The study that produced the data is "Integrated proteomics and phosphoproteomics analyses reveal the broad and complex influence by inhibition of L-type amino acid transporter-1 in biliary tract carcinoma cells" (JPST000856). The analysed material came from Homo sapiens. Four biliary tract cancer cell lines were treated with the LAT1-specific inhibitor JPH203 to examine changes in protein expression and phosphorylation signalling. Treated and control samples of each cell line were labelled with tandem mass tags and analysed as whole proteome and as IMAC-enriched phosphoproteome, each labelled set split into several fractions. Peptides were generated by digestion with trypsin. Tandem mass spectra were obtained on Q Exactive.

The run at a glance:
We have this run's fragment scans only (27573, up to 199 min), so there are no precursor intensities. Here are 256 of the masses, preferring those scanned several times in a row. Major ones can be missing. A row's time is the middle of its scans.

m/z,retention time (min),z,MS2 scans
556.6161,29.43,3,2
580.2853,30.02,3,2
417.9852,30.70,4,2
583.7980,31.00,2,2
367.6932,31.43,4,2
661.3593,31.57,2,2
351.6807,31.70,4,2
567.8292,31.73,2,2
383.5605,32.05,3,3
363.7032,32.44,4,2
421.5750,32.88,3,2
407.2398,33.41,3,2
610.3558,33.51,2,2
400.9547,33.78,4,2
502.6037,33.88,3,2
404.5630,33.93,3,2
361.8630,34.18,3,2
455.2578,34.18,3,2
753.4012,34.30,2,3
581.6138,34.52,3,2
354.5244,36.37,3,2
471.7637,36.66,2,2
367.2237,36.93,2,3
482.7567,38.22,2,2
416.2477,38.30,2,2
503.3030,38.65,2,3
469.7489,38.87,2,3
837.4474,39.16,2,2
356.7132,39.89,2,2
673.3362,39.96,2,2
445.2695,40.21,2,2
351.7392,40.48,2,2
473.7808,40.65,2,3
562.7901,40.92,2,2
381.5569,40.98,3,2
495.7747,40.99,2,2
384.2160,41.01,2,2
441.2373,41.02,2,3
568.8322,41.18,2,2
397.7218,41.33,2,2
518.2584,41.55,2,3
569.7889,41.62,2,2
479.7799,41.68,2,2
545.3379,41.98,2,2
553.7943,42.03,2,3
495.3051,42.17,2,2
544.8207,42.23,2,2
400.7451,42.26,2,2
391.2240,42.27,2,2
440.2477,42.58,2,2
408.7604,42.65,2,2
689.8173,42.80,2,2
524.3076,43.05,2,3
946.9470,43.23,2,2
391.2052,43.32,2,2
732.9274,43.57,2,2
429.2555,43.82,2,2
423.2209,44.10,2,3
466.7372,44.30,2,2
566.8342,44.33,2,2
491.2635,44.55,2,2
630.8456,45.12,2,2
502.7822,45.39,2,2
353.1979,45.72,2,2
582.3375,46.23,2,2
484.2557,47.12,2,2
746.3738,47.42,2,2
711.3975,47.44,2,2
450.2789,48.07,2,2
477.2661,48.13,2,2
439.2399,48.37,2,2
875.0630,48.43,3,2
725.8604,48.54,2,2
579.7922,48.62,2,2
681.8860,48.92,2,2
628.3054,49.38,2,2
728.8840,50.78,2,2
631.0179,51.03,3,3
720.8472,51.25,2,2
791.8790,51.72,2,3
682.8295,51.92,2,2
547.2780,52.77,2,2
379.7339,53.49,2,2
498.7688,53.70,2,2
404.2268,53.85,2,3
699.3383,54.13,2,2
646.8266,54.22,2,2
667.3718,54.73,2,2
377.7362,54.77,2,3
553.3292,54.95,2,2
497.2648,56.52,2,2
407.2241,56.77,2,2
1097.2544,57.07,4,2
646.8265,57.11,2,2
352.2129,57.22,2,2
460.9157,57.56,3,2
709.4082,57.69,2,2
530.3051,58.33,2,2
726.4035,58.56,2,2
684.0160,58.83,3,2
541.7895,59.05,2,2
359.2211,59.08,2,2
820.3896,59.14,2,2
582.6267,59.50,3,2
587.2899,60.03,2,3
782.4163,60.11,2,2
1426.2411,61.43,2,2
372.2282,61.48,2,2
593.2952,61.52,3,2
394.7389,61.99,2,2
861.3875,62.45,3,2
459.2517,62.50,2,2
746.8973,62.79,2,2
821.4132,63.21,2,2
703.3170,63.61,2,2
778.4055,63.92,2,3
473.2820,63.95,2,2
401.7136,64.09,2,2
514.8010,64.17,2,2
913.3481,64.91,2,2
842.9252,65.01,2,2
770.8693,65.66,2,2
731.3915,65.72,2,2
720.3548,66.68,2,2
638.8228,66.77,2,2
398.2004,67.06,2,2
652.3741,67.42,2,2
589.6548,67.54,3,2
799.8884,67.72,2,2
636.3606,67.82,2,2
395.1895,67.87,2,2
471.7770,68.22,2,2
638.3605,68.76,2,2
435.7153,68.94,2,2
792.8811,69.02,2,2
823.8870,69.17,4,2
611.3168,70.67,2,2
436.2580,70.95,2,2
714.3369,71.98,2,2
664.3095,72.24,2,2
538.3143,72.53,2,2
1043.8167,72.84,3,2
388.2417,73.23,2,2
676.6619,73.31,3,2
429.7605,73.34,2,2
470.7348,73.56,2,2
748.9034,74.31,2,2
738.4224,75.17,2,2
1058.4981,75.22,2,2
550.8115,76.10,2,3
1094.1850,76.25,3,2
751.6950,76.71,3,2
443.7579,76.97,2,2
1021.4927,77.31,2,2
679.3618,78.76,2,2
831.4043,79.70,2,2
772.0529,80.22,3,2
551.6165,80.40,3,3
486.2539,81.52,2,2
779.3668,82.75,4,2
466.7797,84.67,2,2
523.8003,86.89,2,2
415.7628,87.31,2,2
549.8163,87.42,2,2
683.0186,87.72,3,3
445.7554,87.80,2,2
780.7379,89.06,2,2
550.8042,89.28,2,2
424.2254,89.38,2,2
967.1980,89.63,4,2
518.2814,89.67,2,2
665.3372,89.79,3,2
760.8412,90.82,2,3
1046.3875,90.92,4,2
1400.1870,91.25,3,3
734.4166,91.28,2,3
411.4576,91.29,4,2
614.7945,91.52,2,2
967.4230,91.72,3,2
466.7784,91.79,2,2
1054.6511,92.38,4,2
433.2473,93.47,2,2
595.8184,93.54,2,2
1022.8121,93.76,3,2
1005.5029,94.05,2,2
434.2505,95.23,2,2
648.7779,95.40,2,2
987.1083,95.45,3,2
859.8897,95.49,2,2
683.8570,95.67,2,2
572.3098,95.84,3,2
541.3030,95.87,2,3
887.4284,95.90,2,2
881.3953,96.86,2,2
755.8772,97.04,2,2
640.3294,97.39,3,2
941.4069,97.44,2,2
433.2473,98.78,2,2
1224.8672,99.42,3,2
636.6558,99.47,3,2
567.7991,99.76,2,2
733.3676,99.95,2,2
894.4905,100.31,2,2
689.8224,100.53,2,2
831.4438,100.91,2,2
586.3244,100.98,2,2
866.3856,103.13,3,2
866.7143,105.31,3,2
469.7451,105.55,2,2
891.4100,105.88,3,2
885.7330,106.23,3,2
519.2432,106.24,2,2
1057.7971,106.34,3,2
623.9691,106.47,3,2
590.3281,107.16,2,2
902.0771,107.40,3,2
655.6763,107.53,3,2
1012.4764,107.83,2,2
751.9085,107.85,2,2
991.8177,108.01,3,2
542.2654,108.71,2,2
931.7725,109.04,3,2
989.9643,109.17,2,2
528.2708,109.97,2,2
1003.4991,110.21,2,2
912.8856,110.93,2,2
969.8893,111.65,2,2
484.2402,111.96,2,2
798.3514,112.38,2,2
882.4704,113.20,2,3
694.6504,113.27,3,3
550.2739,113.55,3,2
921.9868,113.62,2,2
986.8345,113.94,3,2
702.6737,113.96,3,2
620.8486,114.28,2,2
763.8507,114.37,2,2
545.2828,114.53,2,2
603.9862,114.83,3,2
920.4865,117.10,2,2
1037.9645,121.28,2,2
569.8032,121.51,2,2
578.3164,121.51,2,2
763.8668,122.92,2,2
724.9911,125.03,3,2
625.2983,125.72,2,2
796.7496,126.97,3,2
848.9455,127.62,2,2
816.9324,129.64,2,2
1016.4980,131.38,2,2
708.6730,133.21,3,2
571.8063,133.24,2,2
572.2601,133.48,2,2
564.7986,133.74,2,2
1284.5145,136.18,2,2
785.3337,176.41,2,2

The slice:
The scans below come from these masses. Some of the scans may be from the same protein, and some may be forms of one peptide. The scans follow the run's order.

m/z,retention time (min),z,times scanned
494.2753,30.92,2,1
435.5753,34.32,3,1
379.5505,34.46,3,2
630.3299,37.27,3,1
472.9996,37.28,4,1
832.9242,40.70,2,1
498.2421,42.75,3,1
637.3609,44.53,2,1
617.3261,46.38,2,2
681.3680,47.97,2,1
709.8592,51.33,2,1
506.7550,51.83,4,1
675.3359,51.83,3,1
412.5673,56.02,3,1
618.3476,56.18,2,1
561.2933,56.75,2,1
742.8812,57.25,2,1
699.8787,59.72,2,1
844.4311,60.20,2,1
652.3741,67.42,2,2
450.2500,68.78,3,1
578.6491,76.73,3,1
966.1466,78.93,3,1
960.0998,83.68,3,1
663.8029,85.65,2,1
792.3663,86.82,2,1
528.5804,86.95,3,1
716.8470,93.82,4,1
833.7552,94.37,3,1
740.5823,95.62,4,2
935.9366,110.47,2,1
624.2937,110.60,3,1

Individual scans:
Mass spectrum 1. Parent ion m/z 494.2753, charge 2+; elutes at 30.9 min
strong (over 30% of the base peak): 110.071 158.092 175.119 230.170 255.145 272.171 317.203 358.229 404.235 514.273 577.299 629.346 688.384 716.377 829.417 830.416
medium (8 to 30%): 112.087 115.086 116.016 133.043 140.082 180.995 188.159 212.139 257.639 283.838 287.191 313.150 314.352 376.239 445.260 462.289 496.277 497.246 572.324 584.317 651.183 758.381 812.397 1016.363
Fragment matches:
m/z 175.119: y1 +R
m/z 272.171: y2 +P
m/z 584.317: y6
m/z 317.203: b1 +(tmt)-S
m/z 404.235: b2 +S
m/z 572.324: b4 +PA
m/z 629.346: b5 +G
m/z 716.377: b6 +S
m/z 158.092: y1-NH3
m/z 255.145: y2-NH3
m/z 376.239: a2
m/z 688.384: a6
m/z 313.150: int. SPAG
m/z 112.087: Imm-R-NH3
m/z 230.170: cleaved tag
Candidates:
* (tmt)-SSPAGSPR: strong, 90%
Source protein: Serine/threonine-protein kinase PAK 6 (PAK6, Q9NQU5)

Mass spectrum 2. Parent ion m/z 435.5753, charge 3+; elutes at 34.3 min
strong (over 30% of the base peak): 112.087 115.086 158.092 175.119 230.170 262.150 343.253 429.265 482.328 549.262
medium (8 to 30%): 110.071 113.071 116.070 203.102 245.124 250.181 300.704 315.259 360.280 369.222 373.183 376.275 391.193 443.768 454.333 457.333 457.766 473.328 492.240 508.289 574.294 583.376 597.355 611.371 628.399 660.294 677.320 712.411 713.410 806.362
Fragment matches:
m/z 175.119: y1 +R
m/z 262.150: y2 +S
m/z 391.193: y3 +E
m/z 492.240: y4 +T
m/z 549.262: y5 +G
m/z 677.320: y6 +Q
m/z 806.362: y7 +E
m/z 343.253: b1 +(tmt)-L
m/z 250.181: b2++ +R
m/z 628.399: b3 +E
m/z 457.766: b6++ +QGT
m/z 158.092: y1-NH3
m/z 245.124: y2-NH3
m/z 373.183: y3-H2O
m/z 660.294: y6-NH3
m/z 482.328: b2-NH3
m/z 611.371: b3-NH3
m/z 315.259: a1
m/z 112.087: Imm-R-NH3
m/z 230.170: cleaved tag
Candidates:
* (tmt)-LREQGTESR: very strong, 99%
Source protein: Lamina-associated polypeptide 2, isoforms beta/gamma (TMPO, P42167)

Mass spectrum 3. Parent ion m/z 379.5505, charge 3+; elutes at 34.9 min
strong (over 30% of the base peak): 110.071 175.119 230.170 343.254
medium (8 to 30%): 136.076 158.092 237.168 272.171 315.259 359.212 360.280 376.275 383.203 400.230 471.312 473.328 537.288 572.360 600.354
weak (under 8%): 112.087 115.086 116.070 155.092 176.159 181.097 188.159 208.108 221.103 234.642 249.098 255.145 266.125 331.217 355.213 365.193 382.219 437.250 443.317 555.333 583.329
Fragment matches:
m/z 175.119: y1 +R
m/z 272.171: y2 +P
m/z 400.230: y3 +Q
m/z 537.288: y4 +H
m/z 343.254: b1 +(tmt)-I
m/z 471.312: b2 +Q
m/z 600.354: b3 +E
m/z 158.092: y1-NH3
m/z 255.145: y2-NH3
m/z 382.219: y3-H2O
m/z 383.203: y3-NH3
m/z 583.329: b3-NH3
m/z 315.259: a1
m/z 443.317: a2
m/z 572.360: a3
m/z 266.125: int. HQ
m/z 110.071: Imm-H
m/z 112.087: Imm-R-NH3
m/z 230.170: cleaved tag
Candidates:
* (tmt)-IQEHQPR: very strong, 99%
Source protein: Serine incorporator 3 (SERINC3, Q13530)

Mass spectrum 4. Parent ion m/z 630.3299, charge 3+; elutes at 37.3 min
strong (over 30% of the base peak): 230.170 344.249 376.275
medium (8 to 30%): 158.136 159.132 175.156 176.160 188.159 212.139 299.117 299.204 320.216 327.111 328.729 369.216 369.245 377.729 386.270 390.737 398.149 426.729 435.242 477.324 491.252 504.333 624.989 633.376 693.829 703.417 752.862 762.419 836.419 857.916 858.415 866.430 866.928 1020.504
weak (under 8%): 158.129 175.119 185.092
Fragment matches:
m/z 376.275: y1 +K(tmt)
m/z 504.333: y2 +Q
m/z 633.376: y3 +E
m/z 762.419: y4 +E
m/z 1020.504: y6 +EE
m/z 386.270: b1 +(tmt)-R
m/z 320.216: b3++ +PR
m/z 377.729: b4++ +D
m/z 435.242: b5++ +D
m/z 369.216: b4-NH3++
m/z 426.729: b5-NH3++
m/z 491.252: b6-NH3++
m/z 230.170: cleaved tag
Candidates:
* (tmt)-RPRDDEEEEQK(tmt): very strong, 99%
Source protein: Beta-catenin-like protein 1 (CTNNBL1, Q8WYA6)

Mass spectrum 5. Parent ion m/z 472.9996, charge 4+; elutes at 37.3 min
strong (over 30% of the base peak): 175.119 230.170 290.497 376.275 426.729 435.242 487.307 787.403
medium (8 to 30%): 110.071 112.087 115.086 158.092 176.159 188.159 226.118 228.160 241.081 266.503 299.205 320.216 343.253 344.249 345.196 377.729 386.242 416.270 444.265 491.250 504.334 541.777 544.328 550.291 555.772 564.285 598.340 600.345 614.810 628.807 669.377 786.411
The same neutral mass as scan 4, at another charge and at about the same time. The peaks in common include scan 4's b3++, b4++, b5++, y1 and y2.
Fragment matches:
m/z 376.275: y1 +K(tmt)
m/z 504.334: y2 +Q
m/z 320.216: b3++ +(tmt)-RPR
m/z 377.729: b4++ +D
m/z 435.242: b5++ +D
m/z 290.497: b5+++
m/z 564.285: b7++ +EE
m/z 628.807: b8++ +E
m/z 487.307: y2-NH3
m/z 426.729: b5-NH3++
m/z 491.250: b6-NH3++
m/z 555.772: b7-NH3++
m/z 112.087: Imm-R-NH3
m/z 230.170: cleaved tag
Candidates:
* (tmt)-RPRDDEEEEQK(tmt): very strong, 99%
Source protein: Beta-catenin-like protein 1 (CTNNBL1, Q8WYA6)

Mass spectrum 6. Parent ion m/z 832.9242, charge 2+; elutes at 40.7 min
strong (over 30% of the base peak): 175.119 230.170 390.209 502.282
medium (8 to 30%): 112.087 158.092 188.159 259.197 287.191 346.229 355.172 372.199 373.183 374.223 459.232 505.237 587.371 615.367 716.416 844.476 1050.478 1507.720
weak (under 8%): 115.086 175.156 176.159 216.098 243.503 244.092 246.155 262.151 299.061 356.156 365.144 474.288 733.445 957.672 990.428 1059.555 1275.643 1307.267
Fragment matches:
m/z 175.119: y1 +R
m/z 262.151: y2 +S
m/z 390.209: y3 +Q
m/z 505.237: y4 +N(deam)
m/z 1050.478: y9
m/z 287.191: b1 +(tmt)-G
m/z 374.223: b2 +S
m/z 502.282: b3 +Q
m/z 615.367: b4 +I
m/z 716.416: b5 +T
m/z 844.476: b6 +Q
m/z 1059.555: b8 +QS
m/z 1275.643: b10 +TN(deam)
m/z 158.092: y1-NH3
m/z 372.199: y3-H2O
m/z 373.183: y3-NH3
m/z 259.197: a1
m/z 346.229: a2
m/z 474.288: a3
m/z 587.371: a4
m/z 216.098: int. SQ
m/z 244.092: int. N(deam)Q
m/z 112.087: Imm-R-NH3
m/z 230.170: cleaved tag
Candidates:
* (tmt)-GSQITQQSTN(deam)QSR: very strong, 99%
Source protein: Cyclin-dependent kinase 9 (CDK9, P50750)

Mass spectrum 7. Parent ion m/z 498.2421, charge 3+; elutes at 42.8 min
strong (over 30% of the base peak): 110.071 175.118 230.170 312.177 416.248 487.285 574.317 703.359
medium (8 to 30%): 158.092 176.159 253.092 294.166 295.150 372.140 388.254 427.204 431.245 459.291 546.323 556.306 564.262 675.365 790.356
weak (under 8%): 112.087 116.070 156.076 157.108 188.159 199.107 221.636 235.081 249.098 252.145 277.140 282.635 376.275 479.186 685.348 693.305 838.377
Fragment matches:
m/z 175.118: y1 +R
m/z 312.177: y2 +H
m/z 427.204: y3 +D
m/z 564.262: y4 +H
m/z 282.635: y4++
m/z 693.305: y5 +E
m/z 790.356: y6 +P
m/z 416.248: b1 +(tmt)-W
m/z 487.285: b2 +A
m/z 574.317: b3 +S
m/z 703.359: b4 +E
m/z 157.108: y1-H2O
m/z 158.092: y1-NH3
m/z 294.166: y2-H2O
m/z 295.150: y2-NH3
m/z 556.306: b3-H2O
m/z 685.348: b4-H2O
m/z 388.254: a1
m/z 459.291: a2
m/z 546.323: a3
m/z 675.365: a4
m/z 253.092: int. HD
m/z 479.186: int. PEHD
m/z 110.071: Imm-H
m/z 112.087: Imm-R-NH3
m/z 230.170: cleaved tag
Candidates:
* (tmt)-WASEPEHDHR: very strong, 99%
Source protein: Cytochrome c1, heme protein, mitochondrial (CYC1, P08574)

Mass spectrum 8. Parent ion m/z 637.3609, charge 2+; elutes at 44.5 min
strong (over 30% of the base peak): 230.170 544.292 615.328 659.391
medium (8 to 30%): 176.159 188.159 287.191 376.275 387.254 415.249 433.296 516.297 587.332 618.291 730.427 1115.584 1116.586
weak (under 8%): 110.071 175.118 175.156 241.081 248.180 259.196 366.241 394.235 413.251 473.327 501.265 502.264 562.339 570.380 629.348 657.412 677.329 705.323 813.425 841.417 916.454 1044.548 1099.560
Fragment matches:
m/z 376.275: y1 +K(tmt)
m/z 433.296: y2 +G
m/z 562.339: y3 +E
m/z 659.391: y4 +P
m/z 730.427: y5 +A
m/z 287.191: b1 +(tmt)-G
m/z 415.249: b2 +Q
m/z 544.292: b3 +E
m/z 615.328: b4 +A
m/z 841.417: b6 +PE
m/z 259.196: a1
m/z 387.254: a2
m/z 516.297: a3
m/z 587.332: a4
m/z 813.425: a6
m/z 230.170: cleaved tag
Candidates:
* (tmt)-GQEAPEGK(tmt): very strong, 99%
Source protein: Solute carrier family 38 member 10 (SLC38A10, Q9HBR0)

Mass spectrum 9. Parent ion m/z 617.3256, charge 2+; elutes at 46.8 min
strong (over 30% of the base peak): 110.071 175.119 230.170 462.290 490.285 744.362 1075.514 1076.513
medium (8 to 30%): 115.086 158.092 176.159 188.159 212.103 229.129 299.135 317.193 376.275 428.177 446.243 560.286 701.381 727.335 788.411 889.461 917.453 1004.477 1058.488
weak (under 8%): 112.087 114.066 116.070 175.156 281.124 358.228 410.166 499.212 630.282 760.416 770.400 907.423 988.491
Fragment matches:
m/z 175.119: y1 +R
m/z 317.193: y3 +AA
m/z 744.362: y7
m/z 907.423: y8 +Y
m/z 490.285: b2 +(tmt)-PY
m/z 701.381: b4 +PN
m/z 788.411: b5 +S
m/z 917.453: b6 +E
m/z 988.491: b7 +A
m/z 158.092: y1-NH3
m/z 229.129: y2-NH3
m/z 630.282: y6-NH3
m/z 727.335: y7-NH3
m/z 770.400: b5-H2O
m/z 462.290: a2
m/z 760.416: a5
m/z 889.461: a6
m/z 212.103: int. PN
m/z 281.124: int. PNS-H2O
m/z 299.135: int. PNS
m/z 428.177: int. PNSE
m/z 499.212: int. PNSEA
m/z 112.087: Imm-R-NH3
m/z 230.170: cleaved tag
Candidates:
* (tmt)-PYPNSEAAR: very strong, 99%
Source protein: Cytochrome c1, heme protein, mitochondrial (CYC1, P08574)

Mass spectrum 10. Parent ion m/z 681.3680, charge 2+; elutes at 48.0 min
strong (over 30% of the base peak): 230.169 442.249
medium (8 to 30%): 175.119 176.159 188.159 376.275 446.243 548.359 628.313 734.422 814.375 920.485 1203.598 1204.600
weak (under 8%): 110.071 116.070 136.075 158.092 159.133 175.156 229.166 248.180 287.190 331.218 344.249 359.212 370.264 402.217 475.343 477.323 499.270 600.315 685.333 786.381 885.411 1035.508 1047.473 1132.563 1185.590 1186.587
Fragment matches:
m/z 376.275: y1 +K(tmt)
m/z 477.323: y2 +T
m/z 548.359: y3 +A
m/z 734.422: y5 +GE
m/z 920.485: y7 +GE
m/z 1035.508: y8 +D
m/z 442.249: b2 +(tmt)-PD
m/z 499.270: b3 +G
m/z 628.313: b4 +E
m/z 685.333: b5 +G
m/z 814.375: b6 +E
m/z 885.411: b7 +A
m/z 600.315: a4
m/z 786.381: a6
m/z 230.169: cleaved tag
Candidates:
* (tmt)-PDGEGEATK(tmt): very strong, 99%
Source protein: Glucose-6-phosphate 1-dehydrogenase (G6PD, P11413)

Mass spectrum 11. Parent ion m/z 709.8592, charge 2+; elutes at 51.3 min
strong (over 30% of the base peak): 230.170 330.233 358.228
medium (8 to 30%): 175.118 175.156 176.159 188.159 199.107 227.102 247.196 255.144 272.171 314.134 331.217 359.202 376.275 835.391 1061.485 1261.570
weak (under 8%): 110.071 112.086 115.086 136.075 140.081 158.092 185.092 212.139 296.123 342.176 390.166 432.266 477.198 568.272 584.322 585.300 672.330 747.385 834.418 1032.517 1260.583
Fragment matches:
m/z 175.118: y1 +R
m/z 272.171: y2 +P
m/z 359.202: y3 +S
m/z 585.300: y5 +PE
m/z 672.330: y6 +S
m/z 835.391: y7 +Y
m/z 1061.485: y9 +PE
m/z 358.228: b1 +(tmt)-Q
m/z 584.322: b3 +PE
m/z 747.385: b4 +Y
m/z 834.418: b5 +S
m/z 158.092: y1-NH3
m/z 255.144: y2-NH3
m/z 342.176: y3-NH3
m/z 568.272: y5-NH3
m/z 330.233: a1
m/z 185.092: int. SP
m/z 199.107: int. PE-CO
m/z 227.102: int. PE
m/z 296.123: int. SPE-H2O
m/z 314.134: int. SPE
m/z 390.166: int. PEY
m/z 477.198: int. PEYS
m/z 112.086: Imm-R-NH3
m/z 136.075: Imm-Y
m/z 230.170: cleaved tag
Candidates:
* (tmt)-QPEYSPESPR: very strong, 99%
Source protein: Coiled-coil domain-containing protein 86 (CCDC86, Q9H6F5)

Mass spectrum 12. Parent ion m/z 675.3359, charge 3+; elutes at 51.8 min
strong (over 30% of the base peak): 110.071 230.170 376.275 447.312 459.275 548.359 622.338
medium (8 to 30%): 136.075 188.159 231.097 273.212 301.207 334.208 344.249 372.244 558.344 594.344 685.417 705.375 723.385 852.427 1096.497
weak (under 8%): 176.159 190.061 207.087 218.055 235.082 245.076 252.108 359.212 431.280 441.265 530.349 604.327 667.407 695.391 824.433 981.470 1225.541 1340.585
Fragment matches:
m/z 376.275: y1 +K(tmt)
m/z 447.312: y2 +A
m/z 548.359: y3 +T
m/z 685.417: y4 +H
m/z 301.207: b1 +(tmt)-A
m/z 372.244: b2 +A
m/z 459.275: b3 +S
m/z 622.338: b4 +Y
m/z 723.385: b5 +T
m/z 852.427: b6 +E
m/z 981.470: b7 +E
m/z 1096.497: b8 +D
m/z 1225.541: b9 +E
m/z 530.349: y3-H2O
m/z 667.407: y4-H2O
m/z 334.208: y4-H2O++
m/z 441.265: b3-H2O
m/z 604.327: b4-H2O
m/z 705.375: b5-H2O
m/z 273.212: a1
m/z 344.249: a2
m/z 431.280: a3
m/z 594.344: a4
m/z 695.391: a5
m/z 824.433: a6
m/z 231.097: int. TE
m/z 245.076: int. ED
m/z 252.108: int. NH
m/z 110.071: Imm-H
m/z 136.075: Imm-Y
m/z 230.170: cleaved tag
Candidates:
* (tmt)-AASYTEEDENHTAK(tmt): very strong, 99%
Source protein: Desmoglein-2 (DSG2, Q14126)

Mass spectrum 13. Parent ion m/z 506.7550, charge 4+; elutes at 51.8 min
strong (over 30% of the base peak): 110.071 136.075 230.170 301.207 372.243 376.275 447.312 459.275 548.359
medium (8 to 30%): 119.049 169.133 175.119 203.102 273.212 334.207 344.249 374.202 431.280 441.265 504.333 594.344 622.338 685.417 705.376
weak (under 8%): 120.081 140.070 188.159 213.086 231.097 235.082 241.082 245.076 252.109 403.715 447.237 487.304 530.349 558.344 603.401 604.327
The same neutral mass as scan 12, in a different charge state and at about the same time. The peaks in common include scan 12's b1, b2, b3, b4, y1, y2, y3 and y4.
Fragment matches:
m/z 376.275: y1 +K(tmt)
m/z 447.312: y2 +A
m/z 548.359: y3 +T
m/z 685.417: y4 +H
m/z 301.207: b1 +(tmt)-A
m/z 372.243: b2 +A
m/z 459.275: b3 +S
m/z 622.338: b4 +Y
m/z 530.349: y3-H2O
m/z 334.207: y4-H2O++
m/z 441.265: b3-H2O
m/z 604.327: b4-H2O
m/z 705.376: b5-H2O
m/z 273.212: a1
m/z 344.249: a2
m/z 431.280: a3
m/z 594.344: a4
m/z 203.102: int. TE-CO
m/z 213.086: int. TE-H2O
m/z 231.097: int. TE
m/z 245.076: int. ED
m/z 252.109: int. NH
m/z 110.071: Imm-H
m/z 136.075: Imm-Y
m/z 230.170: cleaved tag
Candidates:
* (tmt)-AASYTEEDENHTAK(tmt): very strong, 99%
Source protein: Desmoglein-2 (DSG2, Q14126)

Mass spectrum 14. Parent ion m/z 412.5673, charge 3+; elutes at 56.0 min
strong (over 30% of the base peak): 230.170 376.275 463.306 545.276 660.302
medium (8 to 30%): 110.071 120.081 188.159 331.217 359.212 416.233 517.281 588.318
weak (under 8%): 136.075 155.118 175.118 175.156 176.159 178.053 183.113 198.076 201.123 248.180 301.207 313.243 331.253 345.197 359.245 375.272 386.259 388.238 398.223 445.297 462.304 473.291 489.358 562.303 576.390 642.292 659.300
Fragment matches:
m/z 376.275: y1 +K(tmt)
m/z 463.306: y2 +S
m/z 576.390: y3 +L
m/z 359.212: b1 +(tmt)-E
m/z 416.233: b2 +G
m/z 545.276: b3 +E
m/z 660.302: b4 +D
m/z 359.245: y1-NH3
m/z 445.297: y2-H2O
m/z 398.223: b2-H2O
m/z 642.292: b4-H2O
m/z 331.217: a1
m/z 388.238: a2
m/z 517.281: a3
m/z 183.113: int. LS-H2O
m/z 201.123: int. LS
m/z 230.170: cleaved tag
Candidates:
* (tmt)-EGEDLSK(tmt): very strong, 99%
Source protein: Desmoglein-2 (DSG2, Q14126) (or a close relative)

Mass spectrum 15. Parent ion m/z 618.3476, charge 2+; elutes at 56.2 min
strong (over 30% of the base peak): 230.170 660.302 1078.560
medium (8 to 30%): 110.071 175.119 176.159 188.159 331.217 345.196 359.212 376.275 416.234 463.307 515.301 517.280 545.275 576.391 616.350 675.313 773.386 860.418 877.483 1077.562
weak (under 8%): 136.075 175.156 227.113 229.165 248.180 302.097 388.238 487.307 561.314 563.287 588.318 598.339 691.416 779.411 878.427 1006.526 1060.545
The same neutral mass as scan 14, in a different charge state and at about the same time. Shared peaks include scan 14's b1, b2, b3, b4, y1, y2 and y3.
Fragment matches:
m/z 376.275: y1 +K(tmt)
m/z 463.307: y2 +S
m/z 576.391: y3 +L
m/z 691.416: y4 +D
m/z 877.483: y6 +GE
m/z 359.212: b1 +(tmt)-E
m/z 416.234: b2 +G
m/z 545.275: b3 +E
m/z 660.302: b4 +D
m/z 773.386: b5 +L
m/z 860.418: b6 +S
m/z 331.217: a1
m/z 388.238: a2
m/z 517.280: a3
m/z 302.097: int. GED
m/z 230.170: cleaved tag
Candidates:
* (tmt)-EGEDLSK(tmt): very strong, 99%
Source protein: Desmoglein-2 (DSG2, Q14126) (or a close relative)

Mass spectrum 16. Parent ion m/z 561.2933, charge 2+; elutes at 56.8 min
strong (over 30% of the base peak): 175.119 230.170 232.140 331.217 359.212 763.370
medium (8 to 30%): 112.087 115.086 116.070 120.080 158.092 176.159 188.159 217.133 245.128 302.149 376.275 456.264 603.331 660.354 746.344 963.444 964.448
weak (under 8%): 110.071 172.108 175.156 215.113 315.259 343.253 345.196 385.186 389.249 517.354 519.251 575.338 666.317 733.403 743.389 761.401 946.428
Fragment matches:
m/z 175.119: y1 +R
m/z 232.140: y2 +G
m/z 519.251: y5 +GTE
m/z 666.317: y6 +F
m/z 763.370: y7 +P
m/z 359.212: b1 +(tmt)-E
m/z 456.264: b2 +P
m/z 603.331: b3 +F
m/z 660.354: b4 +G
m/z 761.401: b5 +T
m/z 158.092: y1-NH3
m/z 215.113: y2-NH3
m/z 746.344: y7-NH3
m/z 743.389: b5-H2O
m/z 331.217: a1
m/z 575.338: a3
m/z 733.403: a5
m/z 217.133: int. PF-CO
m/z 245.128: int. PF
m/z 302.149: int. PFG
m/z 112.087: Imm-R-NH3
m/z 120.080: Imm-F
m/z 230.170: cleaved tag
Candidates:
* (tmt)-EPFGTEGR: very strong, 99%
Source protein: Glucose-6-phosphate 1-dehydrogenase (G6PD, P11413)

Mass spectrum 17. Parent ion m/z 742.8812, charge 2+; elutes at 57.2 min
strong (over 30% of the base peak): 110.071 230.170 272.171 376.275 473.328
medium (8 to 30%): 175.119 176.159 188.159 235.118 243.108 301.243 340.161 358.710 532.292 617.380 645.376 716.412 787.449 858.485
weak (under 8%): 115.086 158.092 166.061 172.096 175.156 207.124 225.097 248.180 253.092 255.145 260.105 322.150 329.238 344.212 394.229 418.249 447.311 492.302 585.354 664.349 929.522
Fragment matches:
m/z 243.108: y2 +HS
m/z 340.161: y3 +P
m/z 418.249: b2 +(tmt)-ST
m/z 532.292: b3 +N
m/z 645.376: b4 +I
m/z 716.412: b5 +A
m/z 787.449: b6 +A
m/z 858.485: b7 +A
m/z 929.522: b8 +A
m/z 225.097: y2-H2O
m/z 322.150: y3-H2O
m/z 617.380: a4
m/z 110.071: Imm-H
m/z 230.170: cleaved tag
Candidates:
* (tmt)-STNIAAAASEPHS: very strong, 99%
Source protein: 5'-deoxynucleotidase HDDC2 (HDDC2, Q7Z4H3)

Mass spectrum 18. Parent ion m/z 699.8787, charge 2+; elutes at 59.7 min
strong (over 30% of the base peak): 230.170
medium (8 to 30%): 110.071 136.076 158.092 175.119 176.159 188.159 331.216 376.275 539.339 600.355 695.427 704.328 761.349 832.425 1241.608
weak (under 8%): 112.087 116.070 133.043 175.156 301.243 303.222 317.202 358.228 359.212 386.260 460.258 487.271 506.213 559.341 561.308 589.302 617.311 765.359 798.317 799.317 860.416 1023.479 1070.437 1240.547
Fragment matches:
m/z 376.275: y1 +K(tmt)
m/z 539.339: y2 +Y
m/z 695.427: y4 +GV
m/z 331.216: b1 +(tmt)-T
m/z 460.258: b2 +E
m/z 589.302: b3 +E
m/z 704.328: b4 +D
m/z 761.349: b5 +G
m/z 860.416: b6 +V
m/z 1023.479: b7 +Y
m/z 303.222: a1
m/z 561.308: a3
m/z 832.425: a6
m/z 136.076: Imm-Y
m/z 230.170: cleaved tag
Candidates:
* (tmt)-TEEDGVYK(tmt): very strong, 99%
Source protein: Zinc finger protein 292 (ZNF292, O60281)

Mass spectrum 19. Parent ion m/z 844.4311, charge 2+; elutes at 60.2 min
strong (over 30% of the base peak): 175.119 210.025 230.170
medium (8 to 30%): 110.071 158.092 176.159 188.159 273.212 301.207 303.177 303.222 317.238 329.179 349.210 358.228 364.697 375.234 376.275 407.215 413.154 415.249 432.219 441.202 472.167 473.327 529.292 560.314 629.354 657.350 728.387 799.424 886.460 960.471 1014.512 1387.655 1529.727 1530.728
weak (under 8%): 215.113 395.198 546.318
Fragment matches:
m/z 175.119: y1 +R
m/z 303.177: y3 +AG
m/z 432.219: y4 +E
m/z 960.471: y9
m/z 1387.655: y14
m/z 301.207: b1 +(tmt)-A
m/z 358.228: b2 +G
m/z 415.249: b3 +G
m/z 529.292: b4 +N
m/z 657.350: b5 +Q
m/z 728.387: b6 +A
m/z 799.424: b7 +A
m/z 886.460: b8 +S
m/z 1014.512: b9 +Q
m/z 158.092: y1-NH3
m/z 215.113: y2-NH3
m/z 273.212: a1
m/z 629.354: a5
m/z 329.179: int. SQL
m/z 230.170: cleaved tag
Candidates:
* (tmt)-AGGNQAASQLEEAGR: very strong, 99%
Source protein: Solute carrier family 38 member 10 (SLC38A10, Q9HBR0)

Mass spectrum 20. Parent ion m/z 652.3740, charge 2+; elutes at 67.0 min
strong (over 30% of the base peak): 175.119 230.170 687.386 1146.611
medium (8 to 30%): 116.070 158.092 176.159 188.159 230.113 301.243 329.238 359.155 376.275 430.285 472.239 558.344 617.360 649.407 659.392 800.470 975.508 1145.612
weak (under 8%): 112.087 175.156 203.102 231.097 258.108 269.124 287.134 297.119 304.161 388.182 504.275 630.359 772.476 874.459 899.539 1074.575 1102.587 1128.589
Fragment matches:
m/z 175.119: y1 +R
m/z 304.161: y2 +E
m/z 504.275: y4 +VT
m/z 617.360: y5 +I
m/z 874.459: y7 +QE
m/z 975.508: y8 +T
m/z 329.238: b1 +(tmt)-V
m/z 430.285: b2 +T
m/z 558.344: b3 +Q
m/z 687.386: b4 +E
m/z 800.470: b5 +I
m/z 899.539: b6 +V
m/z 158.092: y1-NH3
m/z 287.134: y2-NH3
m/z 388.182: y3-NH3
m/z 301.243: a1
m/z 659.392: a4
m/z 772.476: a5
m/z 203.102: int. TE-CO
m/z 230.113: int. TQ
m/z 231.097: int. TE
m/z 258.108: int. QE
m/z 359.155: int. TQE
m/z 472.239: int. TQEI
m/z 112.087: Imm-R-NH3
m/z 230.170: cleaved tag
Candidates:
* (tmt)-VTQEIVTER: very strong, 99%
Source protein: Desmoglein-2 (DSG2, Q14126)

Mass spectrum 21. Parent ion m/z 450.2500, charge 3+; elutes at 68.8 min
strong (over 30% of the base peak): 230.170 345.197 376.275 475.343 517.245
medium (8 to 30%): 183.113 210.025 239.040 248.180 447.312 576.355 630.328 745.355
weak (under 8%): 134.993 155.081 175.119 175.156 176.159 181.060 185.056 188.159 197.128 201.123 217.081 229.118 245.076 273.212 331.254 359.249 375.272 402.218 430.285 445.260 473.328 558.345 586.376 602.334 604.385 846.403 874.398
Fragment matches:
m/z 376.275: y1 +K(tmt)
m/z 475.343: y2 +V
m/z 604.385: y3 +E
m/z 345.197: b1 +(tmt)-N(deam)
m/z 402.218: b2 +G
m/z 517.245: b3 +D
m/z 630.328: b4 +L
m/z 745.355: b5 +D
m/z 874.398: b6 +E
m/z 359.249: y1-NH3
m/z 586.376: y3-H2O
m/z 602.334: a4
m/z 846.403: a6
m/z 201.123: int. DL-CO
m/z 217.081: int. DE-CO
m/z 229.118: int. DL
m/z 245.076: int. DE
m/z 230.170: cleaved tag
Candidates:
* (tmt)-N(deam)GDLDEVK(tmt): very strong, 99%
Source protein: Myotrophin (MTPN, P58546)

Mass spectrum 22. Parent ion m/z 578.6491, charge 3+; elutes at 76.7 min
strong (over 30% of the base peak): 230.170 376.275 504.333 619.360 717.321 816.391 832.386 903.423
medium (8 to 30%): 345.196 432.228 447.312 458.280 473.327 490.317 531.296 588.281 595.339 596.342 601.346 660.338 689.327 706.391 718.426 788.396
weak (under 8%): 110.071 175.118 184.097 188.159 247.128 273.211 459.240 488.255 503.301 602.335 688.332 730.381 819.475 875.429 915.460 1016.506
Fragment matches:
m/z 376.275: y1 +K(tmt)
m/z 490.317: y2 +N
m/z 619.360: y3 +E
m/z 706.391: y4 +S
m/z 819.475: y5 +L
m/z 345.196: b1 +(tmt)-D
m/z 459.240: b2 +N
m/z 588.281: b3 +E
m/z 717.321: b4 +E
m/z 816.391: b5 +V
m/z 915.460: b6 +V
m/z 601.346: y3-H2O
m/z 602.335: y3-NH3
m/z 689.327: a4
m/z 788.396: a5
m/z 230.170: cleaved tag
Candidates:
* (tmt)-DNEEVVLSENK(tmt): very strong, 99%
Source protein: Centromere protein Q (CENPQ, Q7L2Z9)

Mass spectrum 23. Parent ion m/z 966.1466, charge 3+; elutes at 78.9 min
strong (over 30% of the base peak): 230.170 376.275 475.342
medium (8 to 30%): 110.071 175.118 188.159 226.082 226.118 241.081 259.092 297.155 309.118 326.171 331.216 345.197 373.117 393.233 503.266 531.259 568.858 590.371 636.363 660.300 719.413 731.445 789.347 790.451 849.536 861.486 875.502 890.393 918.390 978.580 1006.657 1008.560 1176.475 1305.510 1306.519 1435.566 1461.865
Fragment matches:
m/z 376.275: y1 +K(tmt)
m/z 1006.657: y5
m/z 345.197: b1 +(tmt)-D
m/z 531.259: b3 +GE
m/z 660.300: b4 +E
m/z 789.347: b5 +E
m/z 918.390: b6 +E
m/z 1176.475: b8 +EE
m/z 1305.510: b9 +E
m/z 503.266: a3
m/z 890.393: a6
m/z 326.171: int. PLD
m/z 230.170: cleaved tag
m/z 1306.519: b9 M+1
Candidates:
* (tmt)-DGEEEEEEEEPLDESSVK(tmt)K(tmt) via the M+2 peak: very strong, 98%
Source protein: Beta-catenin-like protein 1 (CTNNBL1, Q8WYA6)

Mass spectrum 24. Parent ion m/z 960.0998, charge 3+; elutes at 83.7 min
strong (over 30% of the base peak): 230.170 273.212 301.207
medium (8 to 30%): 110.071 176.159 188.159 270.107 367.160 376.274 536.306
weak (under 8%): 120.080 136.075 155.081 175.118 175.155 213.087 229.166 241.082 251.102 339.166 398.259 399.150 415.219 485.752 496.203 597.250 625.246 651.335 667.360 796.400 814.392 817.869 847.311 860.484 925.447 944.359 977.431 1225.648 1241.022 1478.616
Fragment matches:
m/z 376.274: y1 +K(tmt)
m/z 536.306: y2 +C(cam)
m/z 651.335: y3 +D
m/z 814.392: y4 +Y
m/z 485.752: y5++ +R
m/z 817.869: y10++
m/z 977.431: y13++ +GFD
m/z 1241.022: y18++
m/z 301.207: b1 +(tmt)-A
m/z 398.259: b2 +P
m/z 667.360: b5 +PGD
m/z 796.400: b6 +E
m/z 925.447: b7 +E
m/z 273.212: a1
m/z 155.081: int. PG
m/z 270.107: int. PGD
m/z 367.160: int. PPGD
m/z 399.150: int. PGDE
m/z 496.203: int. PPGDE
m/z 625.246: int. PPGDEE
m/z 120.080: Imm-F
m/z 136.075: Imm-Y
m/z 230.170: cleaved tag
Candidates:
* (tmt)-APPGDEEGFDYNEEERYDC(cam)K(tmt): very strong, 99%
Source protein: E3 ubiquitin-protein ligase Hakai (CBLL1, Q75N03)

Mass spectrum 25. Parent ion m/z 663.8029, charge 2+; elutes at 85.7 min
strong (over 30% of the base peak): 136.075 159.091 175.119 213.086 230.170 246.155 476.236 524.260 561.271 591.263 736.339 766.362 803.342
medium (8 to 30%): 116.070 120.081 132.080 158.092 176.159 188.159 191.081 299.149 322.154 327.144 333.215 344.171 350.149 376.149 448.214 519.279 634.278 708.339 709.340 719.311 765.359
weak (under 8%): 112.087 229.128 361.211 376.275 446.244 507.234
Fragment matches:
m/z 175.119: y1 +R
m/z 524.260: y3 +YW
m/z 736.339: y5 +PD
m/z 361.211: b1 +(tmt)-M
m/z 476.236: b2 +D
m/z 591.263: b3 +D
m/z 803.342: b5 +PD
m/z 158.092: y1-NH3
m/z 344.171: y2-NH3
m/z 507.234: y3-NH3
m/z 719.311: y5-NH3
m/z 333.215: a1
m/z 213.086: int. DP
m/z 322.154: int. YW-CO
m/z 350.149: int. YW
m/z 376.149: int. PDY
m/z 112.087: Imm-R-NH3
m/z 136.075: Imm-Y
m/z 159.091: Imm-W
m/z 230.170: cleaved tag
Candidates:
* (tmt)-MDDPDYWR: very strong, 99%
Source protein: Ribosome biogenesis protein BOP1 (BOP1, Q14137)

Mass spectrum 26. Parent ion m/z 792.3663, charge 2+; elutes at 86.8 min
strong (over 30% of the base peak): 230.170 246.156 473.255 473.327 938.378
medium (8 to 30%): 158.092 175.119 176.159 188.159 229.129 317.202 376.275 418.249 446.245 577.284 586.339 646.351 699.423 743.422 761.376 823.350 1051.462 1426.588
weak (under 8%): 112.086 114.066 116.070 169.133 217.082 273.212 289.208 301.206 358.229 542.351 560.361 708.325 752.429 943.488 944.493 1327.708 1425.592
Fragment matches:
m/z 175.119: y1 +R
m/z 246.156: y2 +A
m/z 646.351: y6
m/z 761.376: y7 +D
m/z 317.202: b1 +(tmt)-S
m/z 446.245: b2 +E
m/z 577.284: b3 +M
m/z 708.325: b4 +M
m/z 823.350: b5 +D
m/z 938.378: b6 +D
m/z 1051.462: b7 +L
m/z 158.092: y1-NH3
m/z 229.129: y2-NH3
m/z 289.208: a1
m/z 418.249: a2
m/z 217.082: int. TD
m/z 112.086: Imm-R-NH3
m/z 230.170: cleaved tag
Candidates:
* (tmt)-SEMMDDLATDAR: very strong, 99%
Source protein: FAD-linked sulfhydryl oxidase ALR (GFER, P55789)

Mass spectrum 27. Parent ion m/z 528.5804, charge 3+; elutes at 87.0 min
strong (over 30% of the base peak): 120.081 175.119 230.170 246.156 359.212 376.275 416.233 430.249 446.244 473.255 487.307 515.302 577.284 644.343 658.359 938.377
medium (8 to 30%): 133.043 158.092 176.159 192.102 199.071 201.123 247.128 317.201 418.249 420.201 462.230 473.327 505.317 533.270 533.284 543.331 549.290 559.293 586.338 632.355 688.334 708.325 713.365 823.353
Same neutral mass as scan 26, in a different charge state and at about the same time. The peaks in common include scan 26's b1, b2, b3, b4, b5, b6, y1 and y2.
Fragment matches:
m/z 175.119: y1 +R
m/z 246.156: y2 +A
m/z 462.230: y4 +TD
m/z 533.270: y5 +A
m/z 317.201: b1 +(tmt)-S
m/z 446.244: b2 +E
m/z 577.284: b3 +M
m/z 708.325: b4 +M
m/z 823.353: b5 +D
m/z 938.377: b6 +D
m/z 158.092: y1-NH3
m/z 418.249: a2
m/z 549.290: a3
m/z 230.170: cleaved tag
Candidates:
* (tmt)-SEMMDDLATDAR: very strong, 99%
Source protein: FAD-linked sulfhydryl oxidase ALR (GFER, P55789)

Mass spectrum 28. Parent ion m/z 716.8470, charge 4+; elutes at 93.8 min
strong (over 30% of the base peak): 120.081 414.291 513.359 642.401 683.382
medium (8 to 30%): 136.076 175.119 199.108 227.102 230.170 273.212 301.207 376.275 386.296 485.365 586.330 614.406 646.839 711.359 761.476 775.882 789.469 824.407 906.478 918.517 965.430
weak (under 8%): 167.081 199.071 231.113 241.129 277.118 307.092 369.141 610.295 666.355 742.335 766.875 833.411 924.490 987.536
Fragment matches:
m/z 175.119: y1 +R
m/z 586.330: y5
m/z 683.382: y6 +P
m/z 301.207: b1 +(tmt)-A
m/z 414.291: b2 +L
m/z 513.359: b3 +V
m/z 642.401: b4 +E
m/z 789.469: b5 +F
m/z 918.517: b6 +E
m/z 666.355: y6-NH3
m/z 906.478: y9-H3PO4
m/z 646.839: y12-H3PO4++
m/z 711.359: y13-H3PO4++
m/z 775.882: y14-H3PO4++
m/z 824.407: y15-H3PO4++
m/z 987.536: b7-H2O
m/z 273.212: a1
m/z 386.296: a2
m/z 485.365: a3
m/z 614.406: a4
m/z 761.476: a5
m/z 199.108: int. PE-CO
m/z 227.102: int. PE
m/z 277.118: int. EF
m/z 742.335: int. PEETRE
m/z 120.081: Imm-F
m/z 230.170: cleaved tag
Candidates:
* (tmt)-ALVEFESNPEETREPGS(ph)PPSVQR: strong, 90%
* (tmt)-ALVEFESNPEET(ph)REPGSPPSVQR: very weak, 10%
Positional isomers that this scan does not fully resolve.
Source protein: Coiled-coil domain-containing protein 86 (CCDC86, Q9H6F5)

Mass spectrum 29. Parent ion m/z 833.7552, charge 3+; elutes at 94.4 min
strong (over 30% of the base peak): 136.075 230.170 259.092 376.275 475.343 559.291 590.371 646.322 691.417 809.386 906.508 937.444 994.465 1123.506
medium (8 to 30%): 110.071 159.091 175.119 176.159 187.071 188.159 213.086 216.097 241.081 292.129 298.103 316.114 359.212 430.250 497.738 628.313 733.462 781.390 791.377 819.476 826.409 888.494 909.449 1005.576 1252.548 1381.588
Fragment matches:
m/z 376.275: y1 +K(tmt)
m/z 475.343: y2 +V
m/z 590.371: y3 +D
m/z 691.417: y4 +T
m/z 819.476: y5 +Q
m/z 906.508: y6 +S
m/z 1005.576: y7 +V
m/z 359.212: b1 +(tmt)-E
m/z 430.250: b2 +A
m/z 559.291: b3 +E
m/z 646.322: b4 +S
m/z 809.386: b5 +Y
m/z 937.444: b6 +Q
m/z 994.465: b7 +G
m/z 1123.506: b8 +E
m/z 1252.548: b9 +E
m/z 1381.588: b10 +E
m/z 888.494: y6-H2O
m/z 628.313: b4-H2O
m/z 791.377: b5-H2O
m/z 781.390: a5
m/z 909.449: a6
m/z 187.071: int. GE
m/z 216.097: int. SQ
m/z 241.081: int. EE-H2O
m/z 259.092: int. EE
m/z 292.129: int. YQ
m/z 298.103: int. GEE-H2O
m/z 316.114: int. GEE
m/z 136.075: Imm-Y
m/z 230.170: cleaved tag
Candidates:
* (tmt)-EAESYQGEEELVSQTDVK(tmt): very strong, 99%
Source protein: Caspase-10 (CASP10, Q92851)

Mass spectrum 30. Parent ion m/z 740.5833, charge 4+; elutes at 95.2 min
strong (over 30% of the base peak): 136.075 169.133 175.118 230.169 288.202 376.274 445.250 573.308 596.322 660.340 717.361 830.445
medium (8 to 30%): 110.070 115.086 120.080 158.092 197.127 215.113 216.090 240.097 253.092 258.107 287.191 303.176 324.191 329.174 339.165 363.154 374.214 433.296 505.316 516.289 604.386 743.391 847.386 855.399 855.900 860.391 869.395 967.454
Fragment matches:
m/z 175.118: y1 +R
m/z 303.176: y3 +AG
m/z 374.214: y4 +A
m/z 445.250: y5 +A
m/z 516.289: y6 +A
m/z 573.308: y7 +G
m/z 660.340: y8 +S
m/z 717.361: y9 +G
m/z 830.445: y10 +L
m/z 287.191: b1 +(tmt)-G
m/z 596.322: b4 +PPD
m/z 743.391: b5 +F
m/z 158.092: y1-NH3
m/z 215.113: y2-NH3
m/z 169.133: int. PV-CO
m/z 197.127: int. PV
m/z 120.080: Imm-F
m/z 230.169: cleaved tag
Candidates:
* (tmt)-GPPDFS(ph)SDEEREPT(ph)PVLGSGAAAAGR: weak, 45%
* (tmt)-GPPDFSS(ph)DEEREPT(ph)PVLGSGAAAAGR: very weak, 30%
* (tmt)-GPPDFS(ph)S(ph)DEEREPTPVLGSGAAAAGR: very weak, 10%
Positional isomers that this scan does not fully resolve.
Source protein: Lamina-associated polypeptide 2, isoforms beta/gamma (TMPO, P42167)

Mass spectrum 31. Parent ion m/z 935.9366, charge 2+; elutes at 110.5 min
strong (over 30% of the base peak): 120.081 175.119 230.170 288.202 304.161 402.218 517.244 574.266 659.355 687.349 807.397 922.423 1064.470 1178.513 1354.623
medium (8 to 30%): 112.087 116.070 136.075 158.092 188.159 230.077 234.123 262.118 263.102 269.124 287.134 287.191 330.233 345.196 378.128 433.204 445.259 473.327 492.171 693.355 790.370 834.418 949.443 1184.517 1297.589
Fragment matches:
m/z 175.119: y1 +R
m/z 304.161: y2 +E
m/z 433.204: y3 +E
m/z 693.355: y5 +FI
m/z 807.397: y6 +N
m/z 922.423: y7 +D
m/z 1184.517: y9 +FD
m/z 1354.623: y11 +GI
m/z 287.191: b1 +(tmt)-G
m/z 402.218: b2 +D
m/z 517.244: b3 +D
m/z 574.266: b4 +G
m/z 687.349: b5 +I
m/z 834.418: b6 +F
m/z 949.443: b7 +D
m/z 1064.470: b8 +D
m/z 1178.513: b9 +N
m/z 158.092: y1-NH3
m/z 287.134: y2-NH3
m/z 790.370: y6-NH3
m/z 659.355: a5
m/z 230.077: int. DN
m/z 234.123: int. NF-CO
m/z 262.118: int. NF
m/z 263.102: int. FD
m/z 378.128: int. FDD
m/z 492.171: int. FDDN
m/z 112.087: Imm-R-NH3
m/z 120.081: Imm-F
m/z 230.170: cleaved tag
Candidates:
* (tmt)-GDDGIFDDNFIEER: very strong, 99%
Source protein: Sorting nexin-3 (SNX3, O60493)

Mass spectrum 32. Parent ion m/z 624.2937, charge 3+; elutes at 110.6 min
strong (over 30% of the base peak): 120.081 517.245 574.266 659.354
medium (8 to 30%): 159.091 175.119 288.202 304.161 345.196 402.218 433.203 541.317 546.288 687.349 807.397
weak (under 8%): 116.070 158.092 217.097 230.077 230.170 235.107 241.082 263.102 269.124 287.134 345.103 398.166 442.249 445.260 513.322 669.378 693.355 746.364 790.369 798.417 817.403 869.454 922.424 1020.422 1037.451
Same neutral mass as scan 31, at another charge and at about the same time. Recurring here: that scan's b4, b5, y1, y2, y3, y5, y6 and y7.
Fragment matches:
m/z 175.119: y1 +R
m/z 304.161: y2 +E
m/z 433.203: y3 +E
m/z 546.288: y4 +I
m/z 693.355: y5 +F
m/z 807.397: y6 +N
m/z 922.424: y7 +D
m/z 1037.451: y8 +D
m/z 402.218: b2 +(tmt)-GD
m/z 517.245: b3 +D
m/z 574.266: b4 +G
m/z 687.349: b5 +I
m/z 158.092: y1-NH3
m/z 287.134: y2-NH3
m/z 790.369: y6-NH3
m/z 1020.422: y8-NH3
m/z 659.354: a5
m/z 230.077: int. DN
m/z 235.107: int. FD-CO
m/z 263.102: int. FD
m/z 345.103: int. DDN
m/z 120.081: Imm-F
m/z 230.170: cleaved tag
Candidates:
* (tmt)-GDDGIFDDNFIEER: very strong, 99%
Source protein: Sorting nexin-3 (SNX3, O60493)

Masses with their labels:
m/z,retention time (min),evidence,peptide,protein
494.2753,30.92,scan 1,(tmt)-SSPAGSPR,PAK6
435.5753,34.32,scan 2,(tmt)-LREQGTESR,TMPO
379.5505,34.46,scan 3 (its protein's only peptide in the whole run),(tmt)-IQEHQPR,SERINC3 (rests on one peptide)
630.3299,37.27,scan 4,(tmt)-RPRDDEEEEQK(tmt),CTNNBL1
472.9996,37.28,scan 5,(tmt)-RPRDDEEEEQK(tmt),CTNNBL1
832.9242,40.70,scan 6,(tmt)-GSQITQQSTN(deam)QSR,CDK9
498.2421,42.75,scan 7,(tmt)-WASEPEHDHR,CYC1
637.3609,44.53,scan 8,(tmt)-GQEAPEGK(tmt),SLC38A10
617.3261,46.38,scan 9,(tmt)-PYPNSEAAR,CYC1
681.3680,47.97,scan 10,(tmt)-PDGEGEATK(tmt),G6PD
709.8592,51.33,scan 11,(tmt)-QPEYSPESPR,CCDC86
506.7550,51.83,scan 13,(tmt)-AASYTEEDENHTAK(tmt),DSG2
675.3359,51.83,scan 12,(tmt)-AASYTEEDENHTAK(tmt),DSG2
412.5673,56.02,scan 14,(tmt)-EGEDLSK(tmt),DSG2 (or a close relative)
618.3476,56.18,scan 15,(tmt)-EGEDLSK(tmt),DSG2 (or a close relative)
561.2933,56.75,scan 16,(tmt)-EPFGTEGR,G6PD
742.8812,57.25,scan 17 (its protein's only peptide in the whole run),(tmt)-STNIAAAASEPHS,HDDC2 (rests on one peptide)
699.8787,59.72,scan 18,(tmt)-TEEDGVYK(tmt),ZNF292
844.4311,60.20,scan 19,(tmt)-AGGNQAASQLEEAGR,SLC38A10
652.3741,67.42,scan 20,(tmt)-VTQEIVTER,DSG2
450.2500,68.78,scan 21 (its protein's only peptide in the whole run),(tmt)-N(deam)GDLDEVK(tmt),MTPN (rests on one peptide)
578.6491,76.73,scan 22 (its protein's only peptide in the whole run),(tmt)-DNEEVVLSENK(tmt),CENPQ (rests on one peptide)
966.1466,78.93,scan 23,(tmt)-DGEEEEEEEEPLDESSVK(tmt)K(tmt) via the M+2 peak,CTNNBL1
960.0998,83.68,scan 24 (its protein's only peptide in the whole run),(tmt)-APPGDEEGFDYNEEERYDC(cam)K(tmt),CBLL1 (rests on one peptide)
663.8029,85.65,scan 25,(tmt)-MDDPDYWR,BOP1
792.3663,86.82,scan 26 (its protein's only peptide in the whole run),(tmt)-SEMMDDLATDAR,GFER (rests on one peptide)
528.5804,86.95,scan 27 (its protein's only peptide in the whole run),(tmt)-SEMMDDLATDAR,GFER (rests on one peptide)
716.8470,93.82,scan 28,(tmt)-ALVEFESNPEETREPGS(ph)PPSVQR (site uncertain),CCDC86
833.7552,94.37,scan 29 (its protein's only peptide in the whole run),(tmt)-EAESYQGEEELVSQTDVK(tmt),CASP10 (rests on one peptide)
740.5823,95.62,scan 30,(tmt)-GPPDFS(ph)SDEEREPT(ph)PVLGSGAAAAGR (site uncertain),TMPO
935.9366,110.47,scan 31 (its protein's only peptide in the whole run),(tmt)-GDDGIFDDNFIEER,SNX3 (rests on one peptide)
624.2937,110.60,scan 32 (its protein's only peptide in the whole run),(tmt)-GDDGIFDDNFIEER,SNX3 (rests on one peptide)

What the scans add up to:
- Scans 2 and 30: 2 peptides of Lamina-associated polypeptide 2, isoforms beta/gamma (TMPO, P42167). These scans cover residues 61-86 and 149-157 of its 454 residues.
- Scans 4, 5 and 23: 2 peptides of Beta-catenin-like protein 1 (CTNNBL1, Q8WYA6). These scans cover residues 17-27 and 66-84 of its 563 residues.
- Scans 7 and 9: 2 peptides of Cytochrome c1, heme protein, mitochondrial (CYC1, P08574). These scans cover residues 178-186 and 276-285 of its 325 residues.
- Scans 8 and 19: 2 peptides of Solute carrier family 38 member 10 (SLC38A10, Q9HBR0). These scans cover residues 678-692 and 761-768 of its 1119 residues.
- Scans 10 and 16: 2 peptides of Glucose-6-phosphate 1-dehydrogenase (G6PD, P11413). These scans cover residues 239-246 and 312-320 of its 515 residues.
- Scans 11 and 28: 2 peptides of Coiled-coil domain-containing protein 86 (CCDC86, Q9H6F5). These scans cover residues 31-53 and 106-115 of its 360 residues.
- Scans 12, 13, 14, 15 and 20: 3 peptides of Desmoglein-2 (DSG2, Q14126). These scans cover residues 60-66, 780-793 and 902-910 of its 1118 residues. 1 of the peptides could also come from a close relative.